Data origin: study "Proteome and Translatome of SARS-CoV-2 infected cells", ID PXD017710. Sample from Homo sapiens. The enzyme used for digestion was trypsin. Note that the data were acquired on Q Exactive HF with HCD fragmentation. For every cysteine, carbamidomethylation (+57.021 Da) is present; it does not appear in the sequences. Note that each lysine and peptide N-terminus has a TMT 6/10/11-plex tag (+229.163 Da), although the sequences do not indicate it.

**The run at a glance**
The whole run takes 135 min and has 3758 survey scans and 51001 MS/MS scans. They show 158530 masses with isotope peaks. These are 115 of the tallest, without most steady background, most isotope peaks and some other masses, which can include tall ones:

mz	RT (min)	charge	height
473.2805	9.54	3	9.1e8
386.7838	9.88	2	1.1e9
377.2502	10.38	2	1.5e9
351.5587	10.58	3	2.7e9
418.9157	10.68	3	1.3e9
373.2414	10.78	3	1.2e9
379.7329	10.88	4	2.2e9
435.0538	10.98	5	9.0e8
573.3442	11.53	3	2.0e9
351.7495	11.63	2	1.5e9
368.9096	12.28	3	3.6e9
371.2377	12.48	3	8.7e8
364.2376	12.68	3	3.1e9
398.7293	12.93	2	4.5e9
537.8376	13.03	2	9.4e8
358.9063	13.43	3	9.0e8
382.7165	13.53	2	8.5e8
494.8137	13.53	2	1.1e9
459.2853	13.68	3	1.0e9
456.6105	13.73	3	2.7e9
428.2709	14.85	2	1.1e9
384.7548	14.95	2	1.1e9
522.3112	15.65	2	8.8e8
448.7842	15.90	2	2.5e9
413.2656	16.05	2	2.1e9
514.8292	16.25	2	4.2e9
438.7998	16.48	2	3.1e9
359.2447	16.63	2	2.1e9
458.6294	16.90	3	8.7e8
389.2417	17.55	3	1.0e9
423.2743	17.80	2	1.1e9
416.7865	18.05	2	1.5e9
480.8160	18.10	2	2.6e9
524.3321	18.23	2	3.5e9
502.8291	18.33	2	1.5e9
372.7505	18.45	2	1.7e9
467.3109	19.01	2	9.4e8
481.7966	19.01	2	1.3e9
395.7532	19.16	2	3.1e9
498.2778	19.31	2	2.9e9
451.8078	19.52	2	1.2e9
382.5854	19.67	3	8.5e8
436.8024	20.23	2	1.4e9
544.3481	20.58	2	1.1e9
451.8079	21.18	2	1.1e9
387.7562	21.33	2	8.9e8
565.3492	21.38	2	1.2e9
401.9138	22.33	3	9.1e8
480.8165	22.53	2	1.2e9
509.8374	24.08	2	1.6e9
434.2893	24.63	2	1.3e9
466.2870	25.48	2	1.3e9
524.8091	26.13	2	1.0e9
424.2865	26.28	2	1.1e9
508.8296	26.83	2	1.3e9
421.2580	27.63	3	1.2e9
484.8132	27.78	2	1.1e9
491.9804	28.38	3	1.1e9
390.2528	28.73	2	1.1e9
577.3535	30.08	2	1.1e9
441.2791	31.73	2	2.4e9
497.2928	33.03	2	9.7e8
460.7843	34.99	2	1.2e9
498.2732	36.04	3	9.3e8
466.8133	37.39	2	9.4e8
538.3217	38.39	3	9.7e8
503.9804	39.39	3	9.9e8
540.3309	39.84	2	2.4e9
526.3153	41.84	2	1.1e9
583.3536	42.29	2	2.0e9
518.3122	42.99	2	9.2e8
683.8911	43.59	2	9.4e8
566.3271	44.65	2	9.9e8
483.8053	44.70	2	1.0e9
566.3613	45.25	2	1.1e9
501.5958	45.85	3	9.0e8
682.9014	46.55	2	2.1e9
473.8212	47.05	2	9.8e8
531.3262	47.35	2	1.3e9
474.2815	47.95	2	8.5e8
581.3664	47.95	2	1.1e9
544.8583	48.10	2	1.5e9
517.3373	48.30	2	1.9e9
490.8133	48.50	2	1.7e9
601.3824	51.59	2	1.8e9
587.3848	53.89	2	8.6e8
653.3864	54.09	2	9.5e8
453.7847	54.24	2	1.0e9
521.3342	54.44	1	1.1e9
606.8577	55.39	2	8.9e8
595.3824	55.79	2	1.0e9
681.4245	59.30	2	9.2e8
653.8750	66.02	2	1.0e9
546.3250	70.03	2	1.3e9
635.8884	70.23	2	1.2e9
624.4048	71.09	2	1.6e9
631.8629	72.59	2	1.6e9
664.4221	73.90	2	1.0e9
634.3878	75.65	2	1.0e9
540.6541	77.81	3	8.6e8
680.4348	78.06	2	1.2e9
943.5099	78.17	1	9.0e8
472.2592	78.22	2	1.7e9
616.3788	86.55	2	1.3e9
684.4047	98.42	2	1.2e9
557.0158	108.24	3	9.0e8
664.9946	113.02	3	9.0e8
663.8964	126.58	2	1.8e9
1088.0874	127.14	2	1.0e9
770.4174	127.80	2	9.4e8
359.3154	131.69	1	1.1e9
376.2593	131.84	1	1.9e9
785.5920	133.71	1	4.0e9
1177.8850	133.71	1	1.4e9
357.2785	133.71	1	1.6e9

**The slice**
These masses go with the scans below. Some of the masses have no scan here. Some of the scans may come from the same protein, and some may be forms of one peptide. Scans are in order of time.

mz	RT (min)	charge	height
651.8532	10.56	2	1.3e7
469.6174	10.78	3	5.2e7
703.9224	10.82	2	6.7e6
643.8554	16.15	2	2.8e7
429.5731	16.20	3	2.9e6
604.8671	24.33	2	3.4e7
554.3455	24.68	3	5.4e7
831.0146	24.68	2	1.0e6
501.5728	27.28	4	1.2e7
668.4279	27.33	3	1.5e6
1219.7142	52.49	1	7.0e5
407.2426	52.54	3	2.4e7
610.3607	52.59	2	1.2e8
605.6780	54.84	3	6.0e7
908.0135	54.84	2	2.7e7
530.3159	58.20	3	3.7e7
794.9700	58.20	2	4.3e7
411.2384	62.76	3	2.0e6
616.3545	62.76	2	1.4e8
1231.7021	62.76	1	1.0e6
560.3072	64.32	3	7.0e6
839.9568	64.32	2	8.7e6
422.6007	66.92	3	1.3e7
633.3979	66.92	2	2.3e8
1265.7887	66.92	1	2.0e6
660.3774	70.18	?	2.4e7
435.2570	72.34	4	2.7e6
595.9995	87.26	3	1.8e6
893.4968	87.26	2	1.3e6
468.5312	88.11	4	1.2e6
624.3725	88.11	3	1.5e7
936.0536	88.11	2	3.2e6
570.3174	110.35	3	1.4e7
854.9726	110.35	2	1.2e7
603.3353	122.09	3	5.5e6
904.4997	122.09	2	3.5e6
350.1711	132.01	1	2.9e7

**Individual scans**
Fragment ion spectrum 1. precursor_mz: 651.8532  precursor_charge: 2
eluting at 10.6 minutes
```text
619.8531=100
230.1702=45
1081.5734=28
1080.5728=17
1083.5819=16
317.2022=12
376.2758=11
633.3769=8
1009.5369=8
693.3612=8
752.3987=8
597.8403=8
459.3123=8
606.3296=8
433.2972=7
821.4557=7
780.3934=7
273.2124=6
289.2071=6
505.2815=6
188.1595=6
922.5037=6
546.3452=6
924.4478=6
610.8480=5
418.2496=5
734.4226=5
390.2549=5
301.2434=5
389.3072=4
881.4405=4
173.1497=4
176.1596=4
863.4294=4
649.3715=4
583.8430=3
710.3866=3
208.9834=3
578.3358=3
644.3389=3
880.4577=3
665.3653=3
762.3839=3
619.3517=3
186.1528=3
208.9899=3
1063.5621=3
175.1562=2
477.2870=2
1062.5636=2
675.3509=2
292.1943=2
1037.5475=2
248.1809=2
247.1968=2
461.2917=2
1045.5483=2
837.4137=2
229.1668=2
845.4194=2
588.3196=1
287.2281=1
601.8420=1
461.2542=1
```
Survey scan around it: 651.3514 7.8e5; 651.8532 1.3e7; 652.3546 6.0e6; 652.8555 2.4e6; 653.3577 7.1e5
Peptide call: STSTSSM[+15.9949]K
ID confidence: 99%
Peak assignments: 619.8531: prec-64^2, 230.1702: whole tag, 317.2022: b(1), 376.2758: y(1), 633.3769: y(4)-64, 693.3612: b(5), 752.3987: a(6), 459.3123: y(2)-64, 606.3296: b(4), 821.4557: y(6)-64, 780.3934: b(6), 289.2071: a(1), 505.2815: b(3), 922.5037: y(7)-64, 546.3452: y(3)-64, 418.2496: b(2), 734.4226: y(5)-64, 390.2549: a(2), 863.4294: b(7)-64, 578.3358: a(4), 665.3653: a(5), 762.3839: b(6)-18, 477.2870: a(3), 675.3509: b(5)-18, 588.3196: b(4)-18

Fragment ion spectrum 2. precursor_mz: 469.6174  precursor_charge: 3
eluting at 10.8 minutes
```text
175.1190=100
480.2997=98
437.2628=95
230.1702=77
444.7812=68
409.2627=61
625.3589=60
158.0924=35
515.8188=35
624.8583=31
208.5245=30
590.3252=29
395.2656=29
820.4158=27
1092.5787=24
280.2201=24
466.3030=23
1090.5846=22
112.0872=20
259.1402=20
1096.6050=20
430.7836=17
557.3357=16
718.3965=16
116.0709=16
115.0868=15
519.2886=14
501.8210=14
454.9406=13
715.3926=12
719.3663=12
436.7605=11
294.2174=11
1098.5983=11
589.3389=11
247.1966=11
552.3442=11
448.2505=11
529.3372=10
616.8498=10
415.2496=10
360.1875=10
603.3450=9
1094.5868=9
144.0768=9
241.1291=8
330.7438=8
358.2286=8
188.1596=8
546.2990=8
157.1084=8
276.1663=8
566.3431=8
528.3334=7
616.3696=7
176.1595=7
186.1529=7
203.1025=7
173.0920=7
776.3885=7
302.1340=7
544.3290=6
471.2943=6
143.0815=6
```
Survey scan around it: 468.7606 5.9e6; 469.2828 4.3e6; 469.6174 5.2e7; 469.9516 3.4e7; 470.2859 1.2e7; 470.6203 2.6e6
Peptide call: KTEAAATTR
ID confidence: 99%
Peak assignments: 175.1190: y(1), 480.2997: b(5)^2, 230.1702: whole tag, 444.7812: b(4)^2, 409.2627: b(3)^2, 158.0924: y(1)-17, 515.8188: b(6)^2, 590.3252: y(6), 820.4158: y(8), 112.0872: Imm-R-17, 259.1402: y(2)-17, 557.3357: b(7)-18^2, 115.0868: int(AA-28), 519.2886: y(5), 719.3663: y(7), 294.2174: b(1)^2, 448.2505: y(4), 360.1875: y(7)^2, 157.1084: y(1)-18, 276.1663: y(2), 566.3431: b(7)^2, 203.1025: int(TT), 173.0920: int(AT), 302.1340: int(TEA), 471.2943: b(5)-18^2, 143.0815: int(AA)

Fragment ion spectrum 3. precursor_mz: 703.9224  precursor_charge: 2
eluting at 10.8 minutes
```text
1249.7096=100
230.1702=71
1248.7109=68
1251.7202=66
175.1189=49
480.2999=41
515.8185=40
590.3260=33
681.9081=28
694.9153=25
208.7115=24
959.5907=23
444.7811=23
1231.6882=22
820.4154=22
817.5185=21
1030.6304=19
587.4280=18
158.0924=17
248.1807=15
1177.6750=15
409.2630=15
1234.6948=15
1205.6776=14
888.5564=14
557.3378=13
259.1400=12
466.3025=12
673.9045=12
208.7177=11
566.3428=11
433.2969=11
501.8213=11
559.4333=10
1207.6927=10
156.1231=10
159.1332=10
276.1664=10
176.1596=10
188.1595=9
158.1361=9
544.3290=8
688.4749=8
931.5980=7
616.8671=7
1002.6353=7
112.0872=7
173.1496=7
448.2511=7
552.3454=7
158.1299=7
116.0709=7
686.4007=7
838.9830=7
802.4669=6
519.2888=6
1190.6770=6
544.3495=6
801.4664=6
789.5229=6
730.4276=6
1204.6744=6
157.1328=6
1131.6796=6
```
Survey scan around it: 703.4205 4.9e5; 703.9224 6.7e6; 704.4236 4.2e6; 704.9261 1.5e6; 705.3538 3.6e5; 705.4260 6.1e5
Same neutral mass as scan 2, in a different charge state and at about the same time. The peaks in common include scan 2's b(6)^2, b(7)^2, y(1), y(2), y(4), y(5), y(6) and y(8).
Peptide call: KTEAAATTR
ID confidence: 99%
Peak assignments: 230.1702: whole tag, 175.1189: y(1), 480.2999: b(5)^2, 515.8185: b(6)^2, 590.3260: y(6), 694.9153: prec-18^2, 959.5907: b(5), 444.7811: b(4)^2, 820.4154: y(8), 817.5185: b(3), 1030.6304: b(6), 587.4280: b(1), 158.0924: y(1)-17, 888.5564: b(4), 557.3378: b(7)-18^2, 259.1400: y(2)-17, 566.3428: b(7)^2, 559.4333: a(1), 276.1664: y(2), 688.4749: b(2), 931.5980: a(5), 616.8671: b(8)^2, 1002.6353: a(6), 112.0872: Imm-R-17, 448.2511: y(4), 519.2888: y(5), 789.5229: a(3), 1131.6796: b(7)

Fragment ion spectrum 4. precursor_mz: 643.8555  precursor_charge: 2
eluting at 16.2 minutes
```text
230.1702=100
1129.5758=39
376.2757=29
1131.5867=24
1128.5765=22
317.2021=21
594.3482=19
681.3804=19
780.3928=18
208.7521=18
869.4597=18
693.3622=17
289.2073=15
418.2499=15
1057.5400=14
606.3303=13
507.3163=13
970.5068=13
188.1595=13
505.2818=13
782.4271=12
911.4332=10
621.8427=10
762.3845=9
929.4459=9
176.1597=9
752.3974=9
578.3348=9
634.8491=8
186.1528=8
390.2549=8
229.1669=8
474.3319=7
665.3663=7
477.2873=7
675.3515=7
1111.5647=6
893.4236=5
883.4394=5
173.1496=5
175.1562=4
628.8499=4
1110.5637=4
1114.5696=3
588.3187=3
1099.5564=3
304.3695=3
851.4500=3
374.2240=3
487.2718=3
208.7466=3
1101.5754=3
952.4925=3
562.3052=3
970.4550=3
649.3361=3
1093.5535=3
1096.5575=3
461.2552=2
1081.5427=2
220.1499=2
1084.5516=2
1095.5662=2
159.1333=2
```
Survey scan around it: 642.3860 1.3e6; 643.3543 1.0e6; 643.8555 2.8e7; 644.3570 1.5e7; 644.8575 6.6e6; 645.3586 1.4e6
Relative to scan 1, the neutral mass is about 16.00 Da lighter. Recurring here: scan 1's b(1), b(2), b(3), b(4), b(5), b(6) and y(1).
Peptide call: STSTSSMK
ID confidence: 99%
Peak assignments: 230.1702: whole tag, 376.2757: y(1), 317.2021: b(1), 594.3482: y(3), 681.3804: y(4), 780.3928: b(6), 869.4597: y(6), 693.3622: b(5), 289.2073: a(1), 418.2499: b(2), 606.3303: b(4), 507.3163: y(2), 970.5068: y(7), 505.2818: b(3), 782.4271: y(5), 911.4332: b(7), 762.3845: b(6)-18, 752.3974: a(6), 578.3348: a(4), 634.8491: prec-18^2, 390.2549: a(2), 665.3663: a(5), 477.2873: a(3), 675.3515: b(5)-18, 893.4236: b(7)-18, 883.4394: a(7), 588.3187: b(4)-18, 851.4500: y(6)-18, 487.2718: b(3)-18, 952.4925: y(7)-18

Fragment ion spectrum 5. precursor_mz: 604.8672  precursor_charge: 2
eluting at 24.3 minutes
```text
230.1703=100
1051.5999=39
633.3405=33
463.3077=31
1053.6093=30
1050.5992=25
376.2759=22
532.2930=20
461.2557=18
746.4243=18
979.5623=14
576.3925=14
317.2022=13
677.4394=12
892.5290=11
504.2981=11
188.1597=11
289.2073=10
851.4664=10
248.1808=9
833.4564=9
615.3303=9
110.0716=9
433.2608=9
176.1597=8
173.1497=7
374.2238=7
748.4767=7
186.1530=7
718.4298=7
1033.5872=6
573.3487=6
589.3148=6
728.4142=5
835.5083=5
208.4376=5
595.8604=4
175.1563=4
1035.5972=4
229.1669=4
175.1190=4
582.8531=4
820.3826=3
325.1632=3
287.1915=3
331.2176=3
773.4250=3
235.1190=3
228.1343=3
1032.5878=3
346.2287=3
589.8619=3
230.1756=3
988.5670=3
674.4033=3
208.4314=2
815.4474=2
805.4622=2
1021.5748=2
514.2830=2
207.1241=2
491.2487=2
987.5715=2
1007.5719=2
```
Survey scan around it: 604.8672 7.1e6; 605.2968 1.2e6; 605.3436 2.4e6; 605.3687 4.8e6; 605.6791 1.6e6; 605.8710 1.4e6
Peptide call: SGSATLSK
ID confidence: 99%
Peak assignments: 230.1703: whole tag, 633.3405: b(5), 463.3077: y(2), 376.2759: y(1), 532.2930: b(4), 461.2557: b(3), 746.4243: b(6), 576.3925: y(3), 317.2022: b(1), 677.4394: y(4), 892.5290: y(7), 504.2981: a(4), 289.2073: a(1), 833.4564: b(7), 615.3303: b(5)-18, 433.2608: a(3), 374.2238: b(2), 748.4767: y(5), 718.4298: a(6), 728.4142: b(6)-18, 835.5083: y(6), 595.8604: prec-18^2, 346.2287: a(2), 815.4474: b(7)-18, 805.4622: a(7), 514.2830: b(4)-18

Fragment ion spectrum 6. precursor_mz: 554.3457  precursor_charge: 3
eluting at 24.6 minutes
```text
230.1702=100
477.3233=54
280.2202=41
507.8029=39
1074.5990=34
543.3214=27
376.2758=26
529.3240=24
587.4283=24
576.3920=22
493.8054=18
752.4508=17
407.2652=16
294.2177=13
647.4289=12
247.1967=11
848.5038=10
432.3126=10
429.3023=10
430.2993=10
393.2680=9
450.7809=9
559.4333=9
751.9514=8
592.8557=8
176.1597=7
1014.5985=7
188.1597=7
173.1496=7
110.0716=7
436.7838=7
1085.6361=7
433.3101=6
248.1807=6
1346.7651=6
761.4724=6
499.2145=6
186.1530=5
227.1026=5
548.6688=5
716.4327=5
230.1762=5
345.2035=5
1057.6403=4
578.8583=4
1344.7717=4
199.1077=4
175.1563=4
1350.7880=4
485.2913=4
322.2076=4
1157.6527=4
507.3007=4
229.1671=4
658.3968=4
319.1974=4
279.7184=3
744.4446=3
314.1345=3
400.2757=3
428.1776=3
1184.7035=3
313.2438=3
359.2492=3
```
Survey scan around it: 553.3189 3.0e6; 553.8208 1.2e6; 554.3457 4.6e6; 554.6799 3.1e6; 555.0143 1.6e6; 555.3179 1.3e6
Peptide call: KPESNAVTK
ID confidence: 99%
Peak assignments: 230.1702: whole tag, 477.3233: y(2), 507.8029: b(5)^2, 1074.5990: y(8), 543.3214: b(6)^2, 376.2758: y(1), 587.4283: b(1), 576.3920: y(3), 407.2652: b(3)^2, 294.2177: b(1)^2, 647.4289: y(4), 848.5038: y(6), 450.7809: b(4)^2, 559.4333: a(1), 592.8557: b(7)^2, 1014.5985: b(5), 1085.6361: b(6), 761.4724: y(5), 499.2145: int(PESNA), 227.1026: int(PE), 548.6688: prec-17^3, 1057.6403: a(6), 199.1077: int(PE-28), 744.4446: y(5)-17, 314.1345: int(PES), 428.1776: int(PESN), 1184.7035: b(7), 359.2492: y(1)-17

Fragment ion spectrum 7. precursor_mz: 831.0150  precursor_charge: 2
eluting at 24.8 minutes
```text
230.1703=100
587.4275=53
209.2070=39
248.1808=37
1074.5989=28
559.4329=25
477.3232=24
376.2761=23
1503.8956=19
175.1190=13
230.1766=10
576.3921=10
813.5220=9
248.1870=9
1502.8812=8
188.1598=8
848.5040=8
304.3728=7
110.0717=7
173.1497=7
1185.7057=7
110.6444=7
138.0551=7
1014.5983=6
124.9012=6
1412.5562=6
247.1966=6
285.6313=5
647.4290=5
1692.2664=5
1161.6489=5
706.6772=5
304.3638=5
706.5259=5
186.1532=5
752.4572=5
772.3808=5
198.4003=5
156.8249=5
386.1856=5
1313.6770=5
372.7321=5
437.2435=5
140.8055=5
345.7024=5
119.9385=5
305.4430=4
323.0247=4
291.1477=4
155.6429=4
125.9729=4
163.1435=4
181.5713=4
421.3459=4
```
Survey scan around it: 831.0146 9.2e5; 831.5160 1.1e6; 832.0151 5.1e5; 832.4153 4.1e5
Same neutral mass as scan 6, at another charge and at about the same time. Shared peaks include scan 6's b(1), b(5), y(1), y(2), y(3), y(4), y(6) and y(8).
Peptide call: KPESNAVTK
ID confidence: 99%
Peak assignments: 230.1703: whole tag, 587.4275: b(1), 1074.5989: y(8), 559.4329: a(1), 477.3232: y(2), 376.2761: y(1), 576.3921: y(3), 813.5220: b(3), 848.5040: y(6), 1014.5983: b(5), 647.4290: y(4)

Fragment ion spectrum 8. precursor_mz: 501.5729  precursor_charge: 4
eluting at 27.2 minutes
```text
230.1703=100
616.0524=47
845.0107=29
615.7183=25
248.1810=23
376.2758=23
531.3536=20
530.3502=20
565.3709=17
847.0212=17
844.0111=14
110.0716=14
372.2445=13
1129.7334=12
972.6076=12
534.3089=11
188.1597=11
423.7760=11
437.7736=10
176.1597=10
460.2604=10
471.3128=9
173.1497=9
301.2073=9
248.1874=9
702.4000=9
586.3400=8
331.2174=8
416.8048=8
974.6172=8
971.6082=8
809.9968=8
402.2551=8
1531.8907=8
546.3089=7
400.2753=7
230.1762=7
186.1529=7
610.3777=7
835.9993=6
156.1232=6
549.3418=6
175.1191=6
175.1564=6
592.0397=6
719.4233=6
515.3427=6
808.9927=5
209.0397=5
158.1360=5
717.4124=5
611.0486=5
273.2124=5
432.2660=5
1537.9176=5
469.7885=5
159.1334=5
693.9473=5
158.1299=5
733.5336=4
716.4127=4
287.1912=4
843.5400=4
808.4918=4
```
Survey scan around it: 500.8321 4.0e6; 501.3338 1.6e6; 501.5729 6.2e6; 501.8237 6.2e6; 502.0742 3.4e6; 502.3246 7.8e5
Peptide call: TEGKPAEVKK
ID confidence: 99%
Peak assignments: 230.1703: whole tag, 376.2758: y(1), 565.3709: y(6)^2, 1129.7334: y(6), 437.7736: b(4)^2, 460.2604: b(2), 586.3400: b(7)^2, 331.2174: b(1), 416.8048: y(3)^2, 515.3427: y(8)^3, 432.2660: a(2), 733.5336: y(2)

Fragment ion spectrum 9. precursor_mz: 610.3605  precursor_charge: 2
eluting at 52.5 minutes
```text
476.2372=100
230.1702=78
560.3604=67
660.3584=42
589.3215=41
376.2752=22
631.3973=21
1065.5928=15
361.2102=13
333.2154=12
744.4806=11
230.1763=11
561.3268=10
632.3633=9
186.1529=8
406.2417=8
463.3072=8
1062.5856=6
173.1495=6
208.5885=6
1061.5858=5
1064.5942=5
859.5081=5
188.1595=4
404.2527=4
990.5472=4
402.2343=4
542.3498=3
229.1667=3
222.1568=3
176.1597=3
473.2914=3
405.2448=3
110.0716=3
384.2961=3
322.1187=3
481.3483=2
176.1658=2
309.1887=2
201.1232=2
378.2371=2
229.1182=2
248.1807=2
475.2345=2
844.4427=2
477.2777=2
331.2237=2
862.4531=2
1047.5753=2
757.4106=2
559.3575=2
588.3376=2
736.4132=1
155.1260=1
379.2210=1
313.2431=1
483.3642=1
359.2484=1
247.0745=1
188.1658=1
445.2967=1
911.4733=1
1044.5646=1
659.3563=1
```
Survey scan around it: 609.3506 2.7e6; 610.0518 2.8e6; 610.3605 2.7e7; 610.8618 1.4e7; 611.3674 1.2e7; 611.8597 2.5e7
Peptide call: MDLAPSK
ID confidence: 99%
Peak assignments: 476.2372: b(2), 230.1702: whole tag, 560.3604: y(3), 660.3584: b(4), 589.3215: b(3), 376.2752: y(1), 631.3973: y(4), 361.2102: b(1), 333.2154: a(1), 744.4806: y(5), 561.3268: a(3), 632.3633: a(4), 463.3072: y(2), 859.5081: y(6), 542.3498: y(3)-18, 201.1232: int(DL-28), 229.1182: int(DL), 844.4427: b(6), 757.4106: b(5), 359.2484: y(1)-17, 445.2967: y(2)-18

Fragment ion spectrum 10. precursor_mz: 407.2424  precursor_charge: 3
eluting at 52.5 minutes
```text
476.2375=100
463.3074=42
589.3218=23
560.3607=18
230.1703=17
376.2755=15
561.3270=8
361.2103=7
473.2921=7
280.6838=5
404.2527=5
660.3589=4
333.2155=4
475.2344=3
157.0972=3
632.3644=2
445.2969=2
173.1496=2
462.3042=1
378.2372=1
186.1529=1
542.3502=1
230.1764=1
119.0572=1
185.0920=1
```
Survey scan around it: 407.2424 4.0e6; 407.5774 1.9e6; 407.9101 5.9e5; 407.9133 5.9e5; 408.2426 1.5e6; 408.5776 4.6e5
Same neutral mass as scan 9, in a different charge state and at about the same time. Shared peaks include that scan's b(1), b(2), b(3), b(4), y(1), y(2) and y(3).
Peptide call: MDLAPSK
ID confidence: 99%
Peak assignments: 476.2375: b(2), 463.3074: y(2), 589.3218: b(3), 560.3607: y(3), 230.1703: whole tag, 376.2755: y(1), 561.3270: a(3), 361.2103: b(1), 280.6838: y(3)^2, 660.3589: b(4), 333.2155: a(1), 157.0972: int(PS-28), 632.3644: a(4), 445.2969: y(2)-18, 542.3502: y(3)-18, 185.0920: int(PS)

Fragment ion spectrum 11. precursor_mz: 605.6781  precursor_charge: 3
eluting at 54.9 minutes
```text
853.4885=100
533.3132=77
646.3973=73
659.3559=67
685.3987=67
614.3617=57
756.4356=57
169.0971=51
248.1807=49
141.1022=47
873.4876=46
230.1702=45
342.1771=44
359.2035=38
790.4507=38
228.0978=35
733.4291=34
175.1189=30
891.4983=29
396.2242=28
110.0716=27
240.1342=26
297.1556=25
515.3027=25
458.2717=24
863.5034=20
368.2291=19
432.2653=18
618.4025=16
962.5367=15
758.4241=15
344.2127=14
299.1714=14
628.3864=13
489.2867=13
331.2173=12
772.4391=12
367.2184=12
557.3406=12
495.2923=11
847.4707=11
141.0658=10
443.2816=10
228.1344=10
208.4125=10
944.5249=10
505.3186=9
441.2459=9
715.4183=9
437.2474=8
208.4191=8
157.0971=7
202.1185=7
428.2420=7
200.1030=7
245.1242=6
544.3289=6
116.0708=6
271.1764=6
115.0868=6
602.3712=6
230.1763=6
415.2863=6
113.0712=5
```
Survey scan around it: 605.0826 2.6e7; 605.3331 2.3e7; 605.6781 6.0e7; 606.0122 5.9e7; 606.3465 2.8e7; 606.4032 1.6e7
Peptide call: TTTLSGTAPAAGVVPSR
ID confidence: 99%
Peak assignments: 853.4885: y(9), 533.3132: b(3), 646.3973: b(4), 685.3987: y(7), 614.3617: y(6), 756.4356: y(8), 169.0971: int(AP), 141.1022: int(AP-28), 873.4876: b(7)-18, 230.1702: whole tag, 342.1771: y(3)-17, 359.2035: y(3), 790.4507: b(6), 733.4291: b(5), 175.1189: y(1), 891.4983: b(7), 396.2242: int(PAAGV), 240.1342: int(APA), 297.1556: int(PAAG), 515.3027: b(3)-18, 458.2717: y(4), 863.5034: a(7), 432.2653: b(2), 618.4025: a(4), 962.5367: b(8), 299.1714: y(6)-17^2, 628.3864: b(4)-18, 331.2173: b(1), 772.4391: b(6)-18, 557.3406: y(5), 495.2923: int(PAAGVV), 228.1344: int(AGV), 944.5249: b(8)-18, 505.3186: a(3), 441.2459: y(4)-17, 715.4183: b(5)-18, 157.0971: int(GV), 428.2420: y(14)^3, 200.1030: int(AAG), 245.1242: y(2)-17

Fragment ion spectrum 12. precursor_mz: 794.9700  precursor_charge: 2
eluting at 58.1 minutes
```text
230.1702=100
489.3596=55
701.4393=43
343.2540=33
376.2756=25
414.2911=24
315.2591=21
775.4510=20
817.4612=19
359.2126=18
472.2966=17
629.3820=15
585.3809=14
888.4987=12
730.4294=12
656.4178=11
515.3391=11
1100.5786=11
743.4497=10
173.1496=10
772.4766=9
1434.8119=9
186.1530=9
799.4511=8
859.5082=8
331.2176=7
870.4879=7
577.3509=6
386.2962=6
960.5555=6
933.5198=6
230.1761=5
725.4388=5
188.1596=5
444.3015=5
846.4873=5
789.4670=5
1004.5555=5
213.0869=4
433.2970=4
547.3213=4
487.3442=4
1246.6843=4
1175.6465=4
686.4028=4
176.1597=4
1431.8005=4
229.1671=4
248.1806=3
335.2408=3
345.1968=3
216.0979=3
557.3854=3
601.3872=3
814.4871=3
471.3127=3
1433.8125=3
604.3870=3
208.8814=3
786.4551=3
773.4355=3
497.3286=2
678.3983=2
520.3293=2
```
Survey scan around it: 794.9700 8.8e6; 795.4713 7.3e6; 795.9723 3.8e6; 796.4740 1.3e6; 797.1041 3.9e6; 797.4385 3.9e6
Peptide call: LATNTSAPDLK
ID confidence: 99%
Peak assignments: 230.1702: whole tag, 489.3596: y(2), 701.4393: y(4), 343.2540: b(1), 376.2756: y(1), 414.2911: b(2), 315.2591: a(1), 817.4612: b(6), 629.3820: b(4), 888.4987: b(7), 730.4294: b(5), 515.3391: b(3), 1100.5786: b(9), 772.4766: y(5), 799.4511: b(6)-18, 859.5082: y(6), 870.4879: b(7)-18, 386.2962: a(2), 960.5555: y(7), 789.4670: a(6), 213.0869: int(PD), 487.3442: a(3), 1246.6843: y(10), 1175.6465: y(9), 216.0979: int(TN), 601.3872: a(4), 604.3870: y(3), 786.4551: prec-17^2, 497.3286: b(3)-18

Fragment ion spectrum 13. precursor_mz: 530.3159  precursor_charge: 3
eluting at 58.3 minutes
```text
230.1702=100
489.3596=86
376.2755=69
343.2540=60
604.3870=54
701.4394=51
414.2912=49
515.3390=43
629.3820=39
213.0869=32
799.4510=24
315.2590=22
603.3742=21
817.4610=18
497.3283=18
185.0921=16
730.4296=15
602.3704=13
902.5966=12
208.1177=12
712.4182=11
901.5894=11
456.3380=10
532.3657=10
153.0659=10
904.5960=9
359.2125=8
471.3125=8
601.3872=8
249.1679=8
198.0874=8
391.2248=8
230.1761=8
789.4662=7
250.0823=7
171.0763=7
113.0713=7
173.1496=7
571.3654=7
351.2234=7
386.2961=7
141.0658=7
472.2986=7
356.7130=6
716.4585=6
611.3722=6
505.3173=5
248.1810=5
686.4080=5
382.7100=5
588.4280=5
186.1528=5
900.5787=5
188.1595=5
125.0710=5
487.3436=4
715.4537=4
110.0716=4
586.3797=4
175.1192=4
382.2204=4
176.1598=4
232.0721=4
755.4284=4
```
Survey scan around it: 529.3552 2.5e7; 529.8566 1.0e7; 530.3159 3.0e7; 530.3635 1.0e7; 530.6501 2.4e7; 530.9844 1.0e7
The same neutral mass as scan 12, at another charge and at about the same time. Recurring here: that scan's b(3), b(4), b(5), b(6), y(1), y(2), y(3) and y(4).
Peptide call: LATNTSAPDLK
ID confidence: 99%
Peak assignments: 230.1702: whole tag, 489.3596: y(2), 376.2755: y(1), 343.2540: b(1), 604.3870: y(3), 701.4394: y(4), 414.2912: b(2), 515.3390: b(3), 629.3820: b(4), 213.0869: int(PD), 799.4510: b(6)-18, 315.2590: a(1), 817.4610: b(6), 497.3283: b(3)-18, 185.0921: int(PD-28), 730.4296: b(5), 712.4182: b(5)-18, 601.3872: a(4), 789.4662: a(6), 351.2234: y(4)^2, 386.2961: a(2), 611.3722: b(4)-18, 487.3436: a(3), 586.3797: y(3)-18

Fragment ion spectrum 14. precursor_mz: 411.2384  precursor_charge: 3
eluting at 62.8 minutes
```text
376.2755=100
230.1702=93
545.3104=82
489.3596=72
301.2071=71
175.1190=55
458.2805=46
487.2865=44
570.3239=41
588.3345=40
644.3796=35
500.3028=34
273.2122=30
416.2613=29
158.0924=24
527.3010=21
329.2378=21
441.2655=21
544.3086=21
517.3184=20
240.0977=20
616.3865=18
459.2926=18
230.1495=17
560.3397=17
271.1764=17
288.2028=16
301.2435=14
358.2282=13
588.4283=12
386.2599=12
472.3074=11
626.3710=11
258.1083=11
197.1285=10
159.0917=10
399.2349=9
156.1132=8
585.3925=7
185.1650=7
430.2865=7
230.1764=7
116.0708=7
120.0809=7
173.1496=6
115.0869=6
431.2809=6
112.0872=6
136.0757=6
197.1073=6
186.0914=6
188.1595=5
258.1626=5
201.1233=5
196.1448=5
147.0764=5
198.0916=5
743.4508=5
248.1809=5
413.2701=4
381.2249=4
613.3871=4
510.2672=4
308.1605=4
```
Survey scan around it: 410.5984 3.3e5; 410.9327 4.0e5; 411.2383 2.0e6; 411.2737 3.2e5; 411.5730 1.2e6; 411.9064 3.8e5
Peptide call: AWTVEQLR
ID confidence: 99%
Peak assignments: 230.1702: whole tag, 301.2071: b(1), 175.1190: y(1), 487.2865: b(2), 570.3239: b(3)-18, 588.3345: b(3), 273.2122: a(1), 416.2613: y(3), 158.0924: y(1)-17, 240.0977: int(EQ-18), 459.2926: a(2), 560.3397: a(3), 271.1764: y(2)-17, 288.2028: y(2), 258.1083: int(EQ), 159.0917: Imm-W, 399.2349: y(3)-17, 112.0872: Imm-R-17, 201.1233: int(TV)

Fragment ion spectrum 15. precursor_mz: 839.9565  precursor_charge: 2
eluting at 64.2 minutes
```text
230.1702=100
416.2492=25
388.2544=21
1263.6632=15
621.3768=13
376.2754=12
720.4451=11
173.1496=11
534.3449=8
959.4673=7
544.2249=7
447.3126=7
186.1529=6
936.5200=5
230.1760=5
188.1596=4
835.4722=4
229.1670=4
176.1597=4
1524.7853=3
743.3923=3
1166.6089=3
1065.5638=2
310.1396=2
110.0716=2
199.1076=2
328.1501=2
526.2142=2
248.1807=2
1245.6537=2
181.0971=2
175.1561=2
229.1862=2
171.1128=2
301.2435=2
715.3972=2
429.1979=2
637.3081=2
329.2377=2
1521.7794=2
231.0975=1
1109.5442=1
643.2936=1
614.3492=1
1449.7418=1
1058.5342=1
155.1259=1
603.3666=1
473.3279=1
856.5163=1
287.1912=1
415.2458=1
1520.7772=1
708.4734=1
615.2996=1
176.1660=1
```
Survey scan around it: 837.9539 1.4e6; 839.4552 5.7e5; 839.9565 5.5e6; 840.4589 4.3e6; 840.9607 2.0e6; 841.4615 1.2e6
Peptide call: WPTETDVSSAK
ID confidence: 99%
Peak assignments: 230.1702: whole tag, 416.2492: b(1), 388.2544: a(1), 1263.6632: y(10), 621.3768: y(4), 376.2754: y(1), 720.4451: y(5), 534.3449: y(3), 959.4673: b(6), 544.2249: int(PTETD), 447.3126: y(2), 936.5200: y(7), 835.4722: y(6), 743.3923: b(4), 1166.6089: y(9), 1065.5638: y(8), 310.1396: int(PTE-18), 199.1076: int(PT), 328.1501: int(PTE), 1245.6537: y(10)-18, 181.0971: int(PT-18), 171.1128: int(PT-28), 715.3972: a(4), 429.1979: int(PTET), 231.0975: int(TE), 643.2936: int(PTETDV), 614.3492: b(3), 1058.5342: b(7), 603.3666: y(4)-18

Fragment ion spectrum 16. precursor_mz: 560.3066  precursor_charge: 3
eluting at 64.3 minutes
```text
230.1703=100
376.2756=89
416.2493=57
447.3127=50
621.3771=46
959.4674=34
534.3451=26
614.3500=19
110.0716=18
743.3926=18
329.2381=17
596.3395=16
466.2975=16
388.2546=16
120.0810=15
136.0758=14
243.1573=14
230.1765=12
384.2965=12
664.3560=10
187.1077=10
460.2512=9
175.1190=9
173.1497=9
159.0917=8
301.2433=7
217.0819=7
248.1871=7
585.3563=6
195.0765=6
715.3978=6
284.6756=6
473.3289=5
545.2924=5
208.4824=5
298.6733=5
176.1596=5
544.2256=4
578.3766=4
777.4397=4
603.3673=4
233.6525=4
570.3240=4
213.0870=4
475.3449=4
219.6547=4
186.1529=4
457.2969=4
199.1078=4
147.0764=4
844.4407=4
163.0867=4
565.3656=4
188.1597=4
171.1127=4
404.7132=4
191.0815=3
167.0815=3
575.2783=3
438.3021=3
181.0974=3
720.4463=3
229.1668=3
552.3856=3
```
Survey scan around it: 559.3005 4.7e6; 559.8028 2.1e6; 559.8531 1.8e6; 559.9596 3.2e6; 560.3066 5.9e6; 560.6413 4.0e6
Same neutral mass as scan 15, at another charge and at about the same time. The peaks in common include that scan's b(3), b(4), b(6), y(1), y(2), y(3), y(4) and y(5).
Peptide call: WPTETDVSSAK
ID confidence: 99%
Peak assignments: 230.1703: whole tag, 376.2756: y(1), 416.2493: b(1), 447.3127: y(2), 621.3771: y(4), 959.4674: b(6), 534.3451: y(3), 614.3500: b(3), 743.3926: b(4), 596.3395: b(3)-18, 388.2546: a(1), 187.1077: int(VS), 460.2512: y(7)-17^2, 159.0917: Imm-W, 217.0819: int(TD), 715.3978: a(4), 544.2256: int(PTETD), 603.3673: y(4)-18, 199.1078: int(PT), 844.4407: b(5), 171.1127: int(PT-28), 181.0974: int(PT-18), 720.4463: y(5)

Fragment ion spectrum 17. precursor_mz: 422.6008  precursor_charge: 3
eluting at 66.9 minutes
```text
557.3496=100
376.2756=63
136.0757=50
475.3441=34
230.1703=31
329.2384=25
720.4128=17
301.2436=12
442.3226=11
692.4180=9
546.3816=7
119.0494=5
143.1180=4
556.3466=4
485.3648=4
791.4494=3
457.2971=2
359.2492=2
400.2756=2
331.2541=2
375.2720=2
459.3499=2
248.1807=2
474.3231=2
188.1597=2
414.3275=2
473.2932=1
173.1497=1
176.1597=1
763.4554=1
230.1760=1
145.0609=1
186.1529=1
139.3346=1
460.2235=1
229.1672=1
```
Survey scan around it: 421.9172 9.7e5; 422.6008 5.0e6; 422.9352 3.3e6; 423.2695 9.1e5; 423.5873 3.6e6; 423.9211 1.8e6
Peptide call: VIDYAVK
ID confidence: 99%
Peak assignments: 557.3496: b(3), 376.2756: y(1), 136.0757: Imm-Y, 475.3441: y(2), 230.1703: whole tag, 329.2384: b(1), 720.4128: b(4), 301.2436: a(1), 442.3226: b(2), 692.4180: y(4)-17, 546.3816: y(3), 791.4494: b(5), 359.2492: y(1)-17, 414.3275: a(2), 763.4554: a(5)

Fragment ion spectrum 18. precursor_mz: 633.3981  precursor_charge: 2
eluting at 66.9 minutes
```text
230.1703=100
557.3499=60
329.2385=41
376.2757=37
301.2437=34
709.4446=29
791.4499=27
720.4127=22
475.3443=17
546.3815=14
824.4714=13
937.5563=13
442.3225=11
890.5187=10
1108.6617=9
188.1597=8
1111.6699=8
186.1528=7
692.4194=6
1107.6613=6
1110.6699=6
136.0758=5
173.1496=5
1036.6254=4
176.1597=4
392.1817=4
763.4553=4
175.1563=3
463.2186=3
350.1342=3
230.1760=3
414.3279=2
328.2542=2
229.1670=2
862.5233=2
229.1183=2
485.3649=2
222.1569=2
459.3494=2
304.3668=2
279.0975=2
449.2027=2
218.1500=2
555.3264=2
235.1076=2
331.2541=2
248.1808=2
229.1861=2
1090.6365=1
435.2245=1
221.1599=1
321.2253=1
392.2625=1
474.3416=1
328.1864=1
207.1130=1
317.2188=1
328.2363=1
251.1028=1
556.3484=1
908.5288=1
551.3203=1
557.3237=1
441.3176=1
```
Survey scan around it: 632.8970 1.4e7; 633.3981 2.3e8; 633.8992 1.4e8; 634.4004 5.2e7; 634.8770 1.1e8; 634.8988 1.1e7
The same neutral mass as scan 17, at another charge and at about the same time. Shared peaks include scan 17's b(1), b(2), b(3), b(4), b(5), y(1), y(2) and y(3).
Peptide call: VIDYAVK
ID confidence: 99%
Peak assignments: 230.1703: whole tag, 557.3499: b(3), 329.2385: b(1), 376.2757: y(1), 301.2437: a(1), 709.4446: y(4), 791.4499: b(5), 720.4127: b(4), 475.3443: y(2), 546.3815: y(3), 824.4714: y(5), 937.5563: y(6), 442.3225: b(2), 890.5187: b(6), 692.4194: y(4)-17, 136.0758: Imm-Y, 392.1817: int(IDY), 763.4553: a(5), 463.2186: int(IDYA), 350.1342: int(DYA), 414.3279: a(2), 862.5233: a(6), 229.1183: int(ID), 279.0975: int(DY), 449.2027: int(DYAV), 235.1076: int(YA), 207.1130: int(YA-28), 251.1028: int(DY-28)

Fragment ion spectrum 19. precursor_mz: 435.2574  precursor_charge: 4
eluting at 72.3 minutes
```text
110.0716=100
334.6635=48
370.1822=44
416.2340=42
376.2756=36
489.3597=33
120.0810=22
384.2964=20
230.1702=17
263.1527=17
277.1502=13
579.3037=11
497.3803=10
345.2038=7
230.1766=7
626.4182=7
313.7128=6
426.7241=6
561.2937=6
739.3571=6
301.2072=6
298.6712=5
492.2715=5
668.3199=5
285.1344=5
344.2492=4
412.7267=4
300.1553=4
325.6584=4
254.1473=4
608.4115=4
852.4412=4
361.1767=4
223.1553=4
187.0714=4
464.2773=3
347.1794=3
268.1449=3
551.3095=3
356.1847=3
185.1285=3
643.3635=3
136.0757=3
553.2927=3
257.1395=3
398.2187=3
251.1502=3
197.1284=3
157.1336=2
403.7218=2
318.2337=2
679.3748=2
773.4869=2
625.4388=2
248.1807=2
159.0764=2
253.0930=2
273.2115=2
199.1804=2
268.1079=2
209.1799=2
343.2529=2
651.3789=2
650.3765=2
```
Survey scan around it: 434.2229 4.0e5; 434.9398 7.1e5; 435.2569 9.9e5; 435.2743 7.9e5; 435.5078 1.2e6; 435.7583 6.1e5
Peptide call: ADHDALLFHLK
ID confidence: 99%
Peak assignments: 110.0716: Imm-H, 334.6635: b(4)^2, 370.1822: b(5)^2, 416.2340: b(2), 376.2756: y(1), 489.3597: y(2), 120.0810: Imm-F, 230.1702: whole tag, 277.1502: b(3)^2, 626.4182: y(3), 313.7128: y(3)^2, 426.7241: b(6)^2, 739.3571: b(5), 301.2072: b(1), 668.3199: b(4), 285.1344: int(FH), 300.1553: int(DAL), 325.6584: b(4)-18^2, 608.4115: y(3)-18, 852.4412: b(6), 361.1767: b(5)-18^2, 223.1553: int(HL-28), 187.0714: int(DA), 268.1449: b(3)-18^2, 185.1285: int(AL), 553.2927: b(3), 257.1395: int(FH-28), 398.2187: int(LFH), 251.1502: int(HL), 157.1336: int(AL-28), 773.4869: y(4), 159.0764: int(DA-28), 253.0930: int(DH), 273.2115: a(1)

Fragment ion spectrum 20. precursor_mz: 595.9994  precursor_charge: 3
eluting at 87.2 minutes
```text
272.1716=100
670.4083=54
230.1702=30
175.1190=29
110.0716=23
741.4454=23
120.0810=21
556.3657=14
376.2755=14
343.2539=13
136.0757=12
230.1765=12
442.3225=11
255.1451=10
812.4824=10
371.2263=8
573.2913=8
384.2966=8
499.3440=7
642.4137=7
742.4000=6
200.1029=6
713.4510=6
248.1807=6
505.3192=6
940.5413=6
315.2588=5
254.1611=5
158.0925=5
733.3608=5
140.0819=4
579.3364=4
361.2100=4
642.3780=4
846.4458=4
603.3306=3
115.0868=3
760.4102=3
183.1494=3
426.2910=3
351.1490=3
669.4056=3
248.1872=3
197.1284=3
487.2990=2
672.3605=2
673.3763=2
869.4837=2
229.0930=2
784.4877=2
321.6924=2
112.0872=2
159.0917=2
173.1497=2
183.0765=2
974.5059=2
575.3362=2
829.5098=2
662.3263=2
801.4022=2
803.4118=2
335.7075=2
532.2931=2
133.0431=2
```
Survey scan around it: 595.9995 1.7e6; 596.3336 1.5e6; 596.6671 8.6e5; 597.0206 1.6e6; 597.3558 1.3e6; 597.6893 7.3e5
Peptide call: IVGGNAAQLAQFDPR
ID confidence: 99%
Peak assignments: 272.1716: y(2), 670.4083: b(5), 230.1702: whole tag, 175.1190: y(1), 741.4454: b(6), 120.0810: Imm-F, 556.3657: b(4), 343.2539: b(1), 442.3225: b(2), 255.1451: y(2)-17, 812.4824: b(7), 499.3440: b(3), 642.4137: a(5), 200.1029: int(AQ), 713.4510: a(6), 940.5413: b(8), 315.2588: a(1), 254.1611: y(2)-18, 158.0925: y(1)-17, 733.3608: y(6), 846.4458: y(7), 229.0930: int(GGN), 784.4877: a(7), 112.0872: Imm-R-17, 974.5059: y(8), 662.3263: y(5)

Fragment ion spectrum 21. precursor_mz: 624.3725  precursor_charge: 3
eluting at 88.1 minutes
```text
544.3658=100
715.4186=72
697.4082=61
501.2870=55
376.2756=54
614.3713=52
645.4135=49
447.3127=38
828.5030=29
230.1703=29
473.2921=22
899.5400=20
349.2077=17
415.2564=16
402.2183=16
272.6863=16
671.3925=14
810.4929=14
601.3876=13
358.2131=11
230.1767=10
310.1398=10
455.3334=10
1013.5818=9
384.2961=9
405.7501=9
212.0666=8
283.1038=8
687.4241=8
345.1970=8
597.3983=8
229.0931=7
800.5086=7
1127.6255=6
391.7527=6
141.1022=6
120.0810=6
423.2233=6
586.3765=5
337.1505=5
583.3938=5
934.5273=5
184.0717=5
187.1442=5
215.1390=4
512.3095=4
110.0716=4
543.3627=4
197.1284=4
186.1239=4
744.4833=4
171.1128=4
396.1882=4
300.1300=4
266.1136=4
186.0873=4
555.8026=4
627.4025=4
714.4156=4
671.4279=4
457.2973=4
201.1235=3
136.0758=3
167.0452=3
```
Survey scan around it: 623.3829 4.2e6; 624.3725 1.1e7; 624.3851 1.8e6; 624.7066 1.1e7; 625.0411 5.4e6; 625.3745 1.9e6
Peptide call: DGVLTLANNVTPAK
ID confidence: 99%
Peak assignments: 544.3658: y(3), 715.4186: b(5), 697.4082: b(5)-18, 501.2870: b(3), 376.2756: y(1), 614.3713: b(4), 645.4135: y(4), 447.3127: y(2), 828.5030: b(6), 230.1703: whole tag, 473.2921: a(3), 899.5400: b(7), 402.2183: b(2), 272.6863: y(3)^2, 810.4929: b(6)-18, 1013.5818: b(8), 687.4241: a(5), 345.1970: b(1), 229.0931: int(NN), 800.5086: a(6), 1127.6255: b(9), 586.3765: a(4), 187.1442: int(LT-28), 215.1390: int(LT), 197.1284: int(LT-18), 744.4833: y(5), 300.1300: int(ANN), 186.0873: int(AN), 627.4025: y(4)-18, 201.1235: int(VT)

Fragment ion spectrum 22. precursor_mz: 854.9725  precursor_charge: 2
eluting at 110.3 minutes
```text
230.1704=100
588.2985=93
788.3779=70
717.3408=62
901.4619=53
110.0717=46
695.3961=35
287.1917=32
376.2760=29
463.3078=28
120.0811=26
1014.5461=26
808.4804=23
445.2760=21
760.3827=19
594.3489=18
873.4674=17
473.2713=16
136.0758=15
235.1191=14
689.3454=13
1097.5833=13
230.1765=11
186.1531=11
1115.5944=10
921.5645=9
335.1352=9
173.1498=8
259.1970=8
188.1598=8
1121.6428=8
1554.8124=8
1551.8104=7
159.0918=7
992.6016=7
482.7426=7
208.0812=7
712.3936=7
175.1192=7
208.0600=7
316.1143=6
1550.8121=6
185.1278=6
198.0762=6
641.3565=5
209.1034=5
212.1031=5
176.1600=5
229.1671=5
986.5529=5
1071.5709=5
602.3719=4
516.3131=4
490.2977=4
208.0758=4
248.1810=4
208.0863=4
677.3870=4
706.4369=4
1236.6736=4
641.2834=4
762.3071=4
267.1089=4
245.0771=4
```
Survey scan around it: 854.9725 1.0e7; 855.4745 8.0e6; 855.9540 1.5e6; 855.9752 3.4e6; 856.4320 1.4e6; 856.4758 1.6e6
Peptide call: GWDEALLTMSK
ID confidence: 99%
Peak assignments: 230.1704: whole tag, 588.2985: b(3), 788.3779: b(5), 717.3408: b(4), 901.4619: b(6), 695.3961: y(4), 287.1917: b(1), 376.2760: y(1), 463.3078: y(2), 1014.5461: b(7), 808.4804: y(5), 445.2760: a(2), 760.3827: a(5), 594.3489: y(3), 873.4674: a(6), 473.2713: b(2), 689.3454: a(4), 1097.5833: b(8)-18, 1115.5944: b(8), 921.5645: y(6), 259.1970: a(1), 1121.6428: y(8), 159.0918: Imm-W, 992.6016: y(7), 316.1143: int(DEA), 185.1278: int(AL), 986.5529: a(7), 677.3870: y(4)-18, 1236.6736: y(9), 245.0771: int(DE)

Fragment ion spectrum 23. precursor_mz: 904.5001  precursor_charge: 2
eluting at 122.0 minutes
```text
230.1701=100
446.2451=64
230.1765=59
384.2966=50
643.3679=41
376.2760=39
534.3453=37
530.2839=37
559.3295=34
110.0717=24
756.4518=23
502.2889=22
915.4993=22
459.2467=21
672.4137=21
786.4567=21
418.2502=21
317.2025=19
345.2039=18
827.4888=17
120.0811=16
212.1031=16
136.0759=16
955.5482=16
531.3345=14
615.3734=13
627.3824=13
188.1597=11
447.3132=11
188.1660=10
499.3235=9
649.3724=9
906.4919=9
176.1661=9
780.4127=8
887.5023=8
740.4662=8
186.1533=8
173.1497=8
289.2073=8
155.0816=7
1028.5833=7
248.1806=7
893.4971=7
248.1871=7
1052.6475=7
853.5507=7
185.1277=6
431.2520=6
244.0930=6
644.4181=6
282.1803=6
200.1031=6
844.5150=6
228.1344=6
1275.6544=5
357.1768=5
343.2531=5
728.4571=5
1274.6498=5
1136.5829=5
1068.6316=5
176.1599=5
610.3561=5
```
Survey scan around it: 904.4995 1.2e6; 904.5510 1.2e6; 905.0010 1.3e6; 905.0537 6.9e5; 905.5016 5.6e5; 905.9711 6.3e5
Peptide call: SELLNELMDSAK
ID confidence: 99%
Peak assignments: 230.1701: whole tag, 446.2451: b(2), 376.2760: y(1), 534.3453: y(3), 559.3295: b(3), 915.4993: b(6), 672.4137: b(4), 786.4567: b(5), 418.2502: a(2), 317.2025: b(1), 531.3345: a(3), 447.3132: y(2), 649.3724: y(4), 780.4127: y(5), 887.5023: a(6), 289.2073: a(1), 1028.5833: b(7), 893.4971: y(6), 644.4181: a(4), 1275.6544: b(9) isotope, 357.1768: int(LNE), 1274.6498: b(9), 1136.5829: y(8)

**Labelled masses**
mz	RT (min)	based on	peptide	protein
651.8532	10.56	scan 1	STSTSSM[+15.9949]K	MAP4
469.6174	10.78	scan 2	KTEAAATTR	MAP4
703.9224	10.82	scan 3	KTEAAATTR	MAP4
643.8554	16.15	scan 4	STSTSSMK	MAP4
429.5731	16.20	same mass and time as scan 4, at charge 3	STSTSSMK	MAP4
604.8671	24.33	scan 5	SGSATLSK	PTCD3
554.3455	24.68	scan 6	KPESNAVTK	MAP4
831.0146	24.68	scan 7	KPESNAVTK	MAP4
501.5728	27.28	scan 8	TEGKPAEVKK	MAP4
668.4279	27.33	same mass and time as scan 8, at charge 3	TEGKPAEVKK	MAP4
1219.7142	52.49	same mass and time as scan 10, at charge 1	MDLAPSK	MAP4
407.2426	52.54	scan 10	MDLAPSK	MAP4
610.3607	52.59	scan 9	MDLAPSK	MAP4
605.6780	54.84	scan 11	TTTLSGTAPAAGVVPSR	MAP4
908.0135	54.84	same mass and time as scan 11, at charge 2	TTTLSGTAPAAGVVPSR	MAP4
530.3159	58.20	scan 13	LATNTSAPDLK	MAP4
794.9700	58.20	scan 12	LATNTSAPDLK	MAP4
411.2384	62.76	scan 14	AWTVEQLR	FKBP3
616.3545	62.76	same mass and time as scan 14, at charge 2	AWTVEQLR	FKBP3
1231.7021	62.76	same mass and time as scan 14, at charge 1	AWTVEQLR	FKBP3
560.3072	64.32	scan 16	WPTETDVSSAK	MAP4
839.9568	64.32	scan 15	WPTETDVSSAK	MAP4
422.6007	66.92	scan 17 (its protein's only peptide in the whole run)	VIDYAVK	ETFB (rests on one peptide)
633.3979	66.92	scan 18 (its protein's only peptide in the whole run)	VIDYAVK	ETFB (rests on one peptide)
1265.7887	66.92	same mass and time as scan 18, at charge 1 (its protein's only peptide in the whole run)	VIDYAVK	ETFB (rests on one peptide)
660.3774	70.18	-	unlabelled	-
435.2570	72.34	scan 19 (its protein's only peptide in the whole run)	ADHDALLFHLK	ASGR2 (rests on one peptide)
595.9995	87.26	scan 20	IVGGNAAQLAQFDPR	GPD1
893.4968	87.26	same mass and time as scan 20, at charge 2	IVGGNAAQLAQFDPR	GPD1
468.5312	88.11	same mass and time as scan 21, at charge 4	DGVLTLANNVTPAK	MAP4
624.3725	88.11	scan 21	DGVLTLANNVTPAK	MAP4
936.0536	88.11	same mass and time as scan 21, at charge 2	DGVLTLANNVTPAK	MAP4
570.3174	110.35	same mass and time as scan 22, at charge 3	GWDEALLTMSK	FKBP3
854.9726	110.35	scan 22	GWDEALLTMSK	FKBP3
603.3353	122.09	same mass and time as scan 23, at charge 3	SELLNELMDSAK	PTCD3
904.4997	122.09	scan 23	SELLNELMDSAK	PTCD3
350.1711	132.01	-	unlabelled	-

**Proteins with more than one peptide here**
- Scans 1, 2, 3, 4, 6, 7, 8, 9, 10, 11, 12, 13, 15, 16 and 21: 9 peptides of Microtubule-associated protein 4 (MAP4, P27816). These scans cover residues 322-332, 362-368, 561-574, 839-848, 863-870, 872-888, 923-933 and 959-976 of its 1152 residues.
- Scans 5 and 23: 2 peptides of Small ribosomal subunit protein mS39 (PTCD3, Q96EY7). These scans cover residues 38-45 and 608-619 of its 689 residues.
- Scans 14 and 22: 2 peptides of Peptidyl-prolyl cis-trans isomerase FKBP3 (FKBP3, Q00688). These scans cover residues 9-16 and 174-184 of its 224 residues.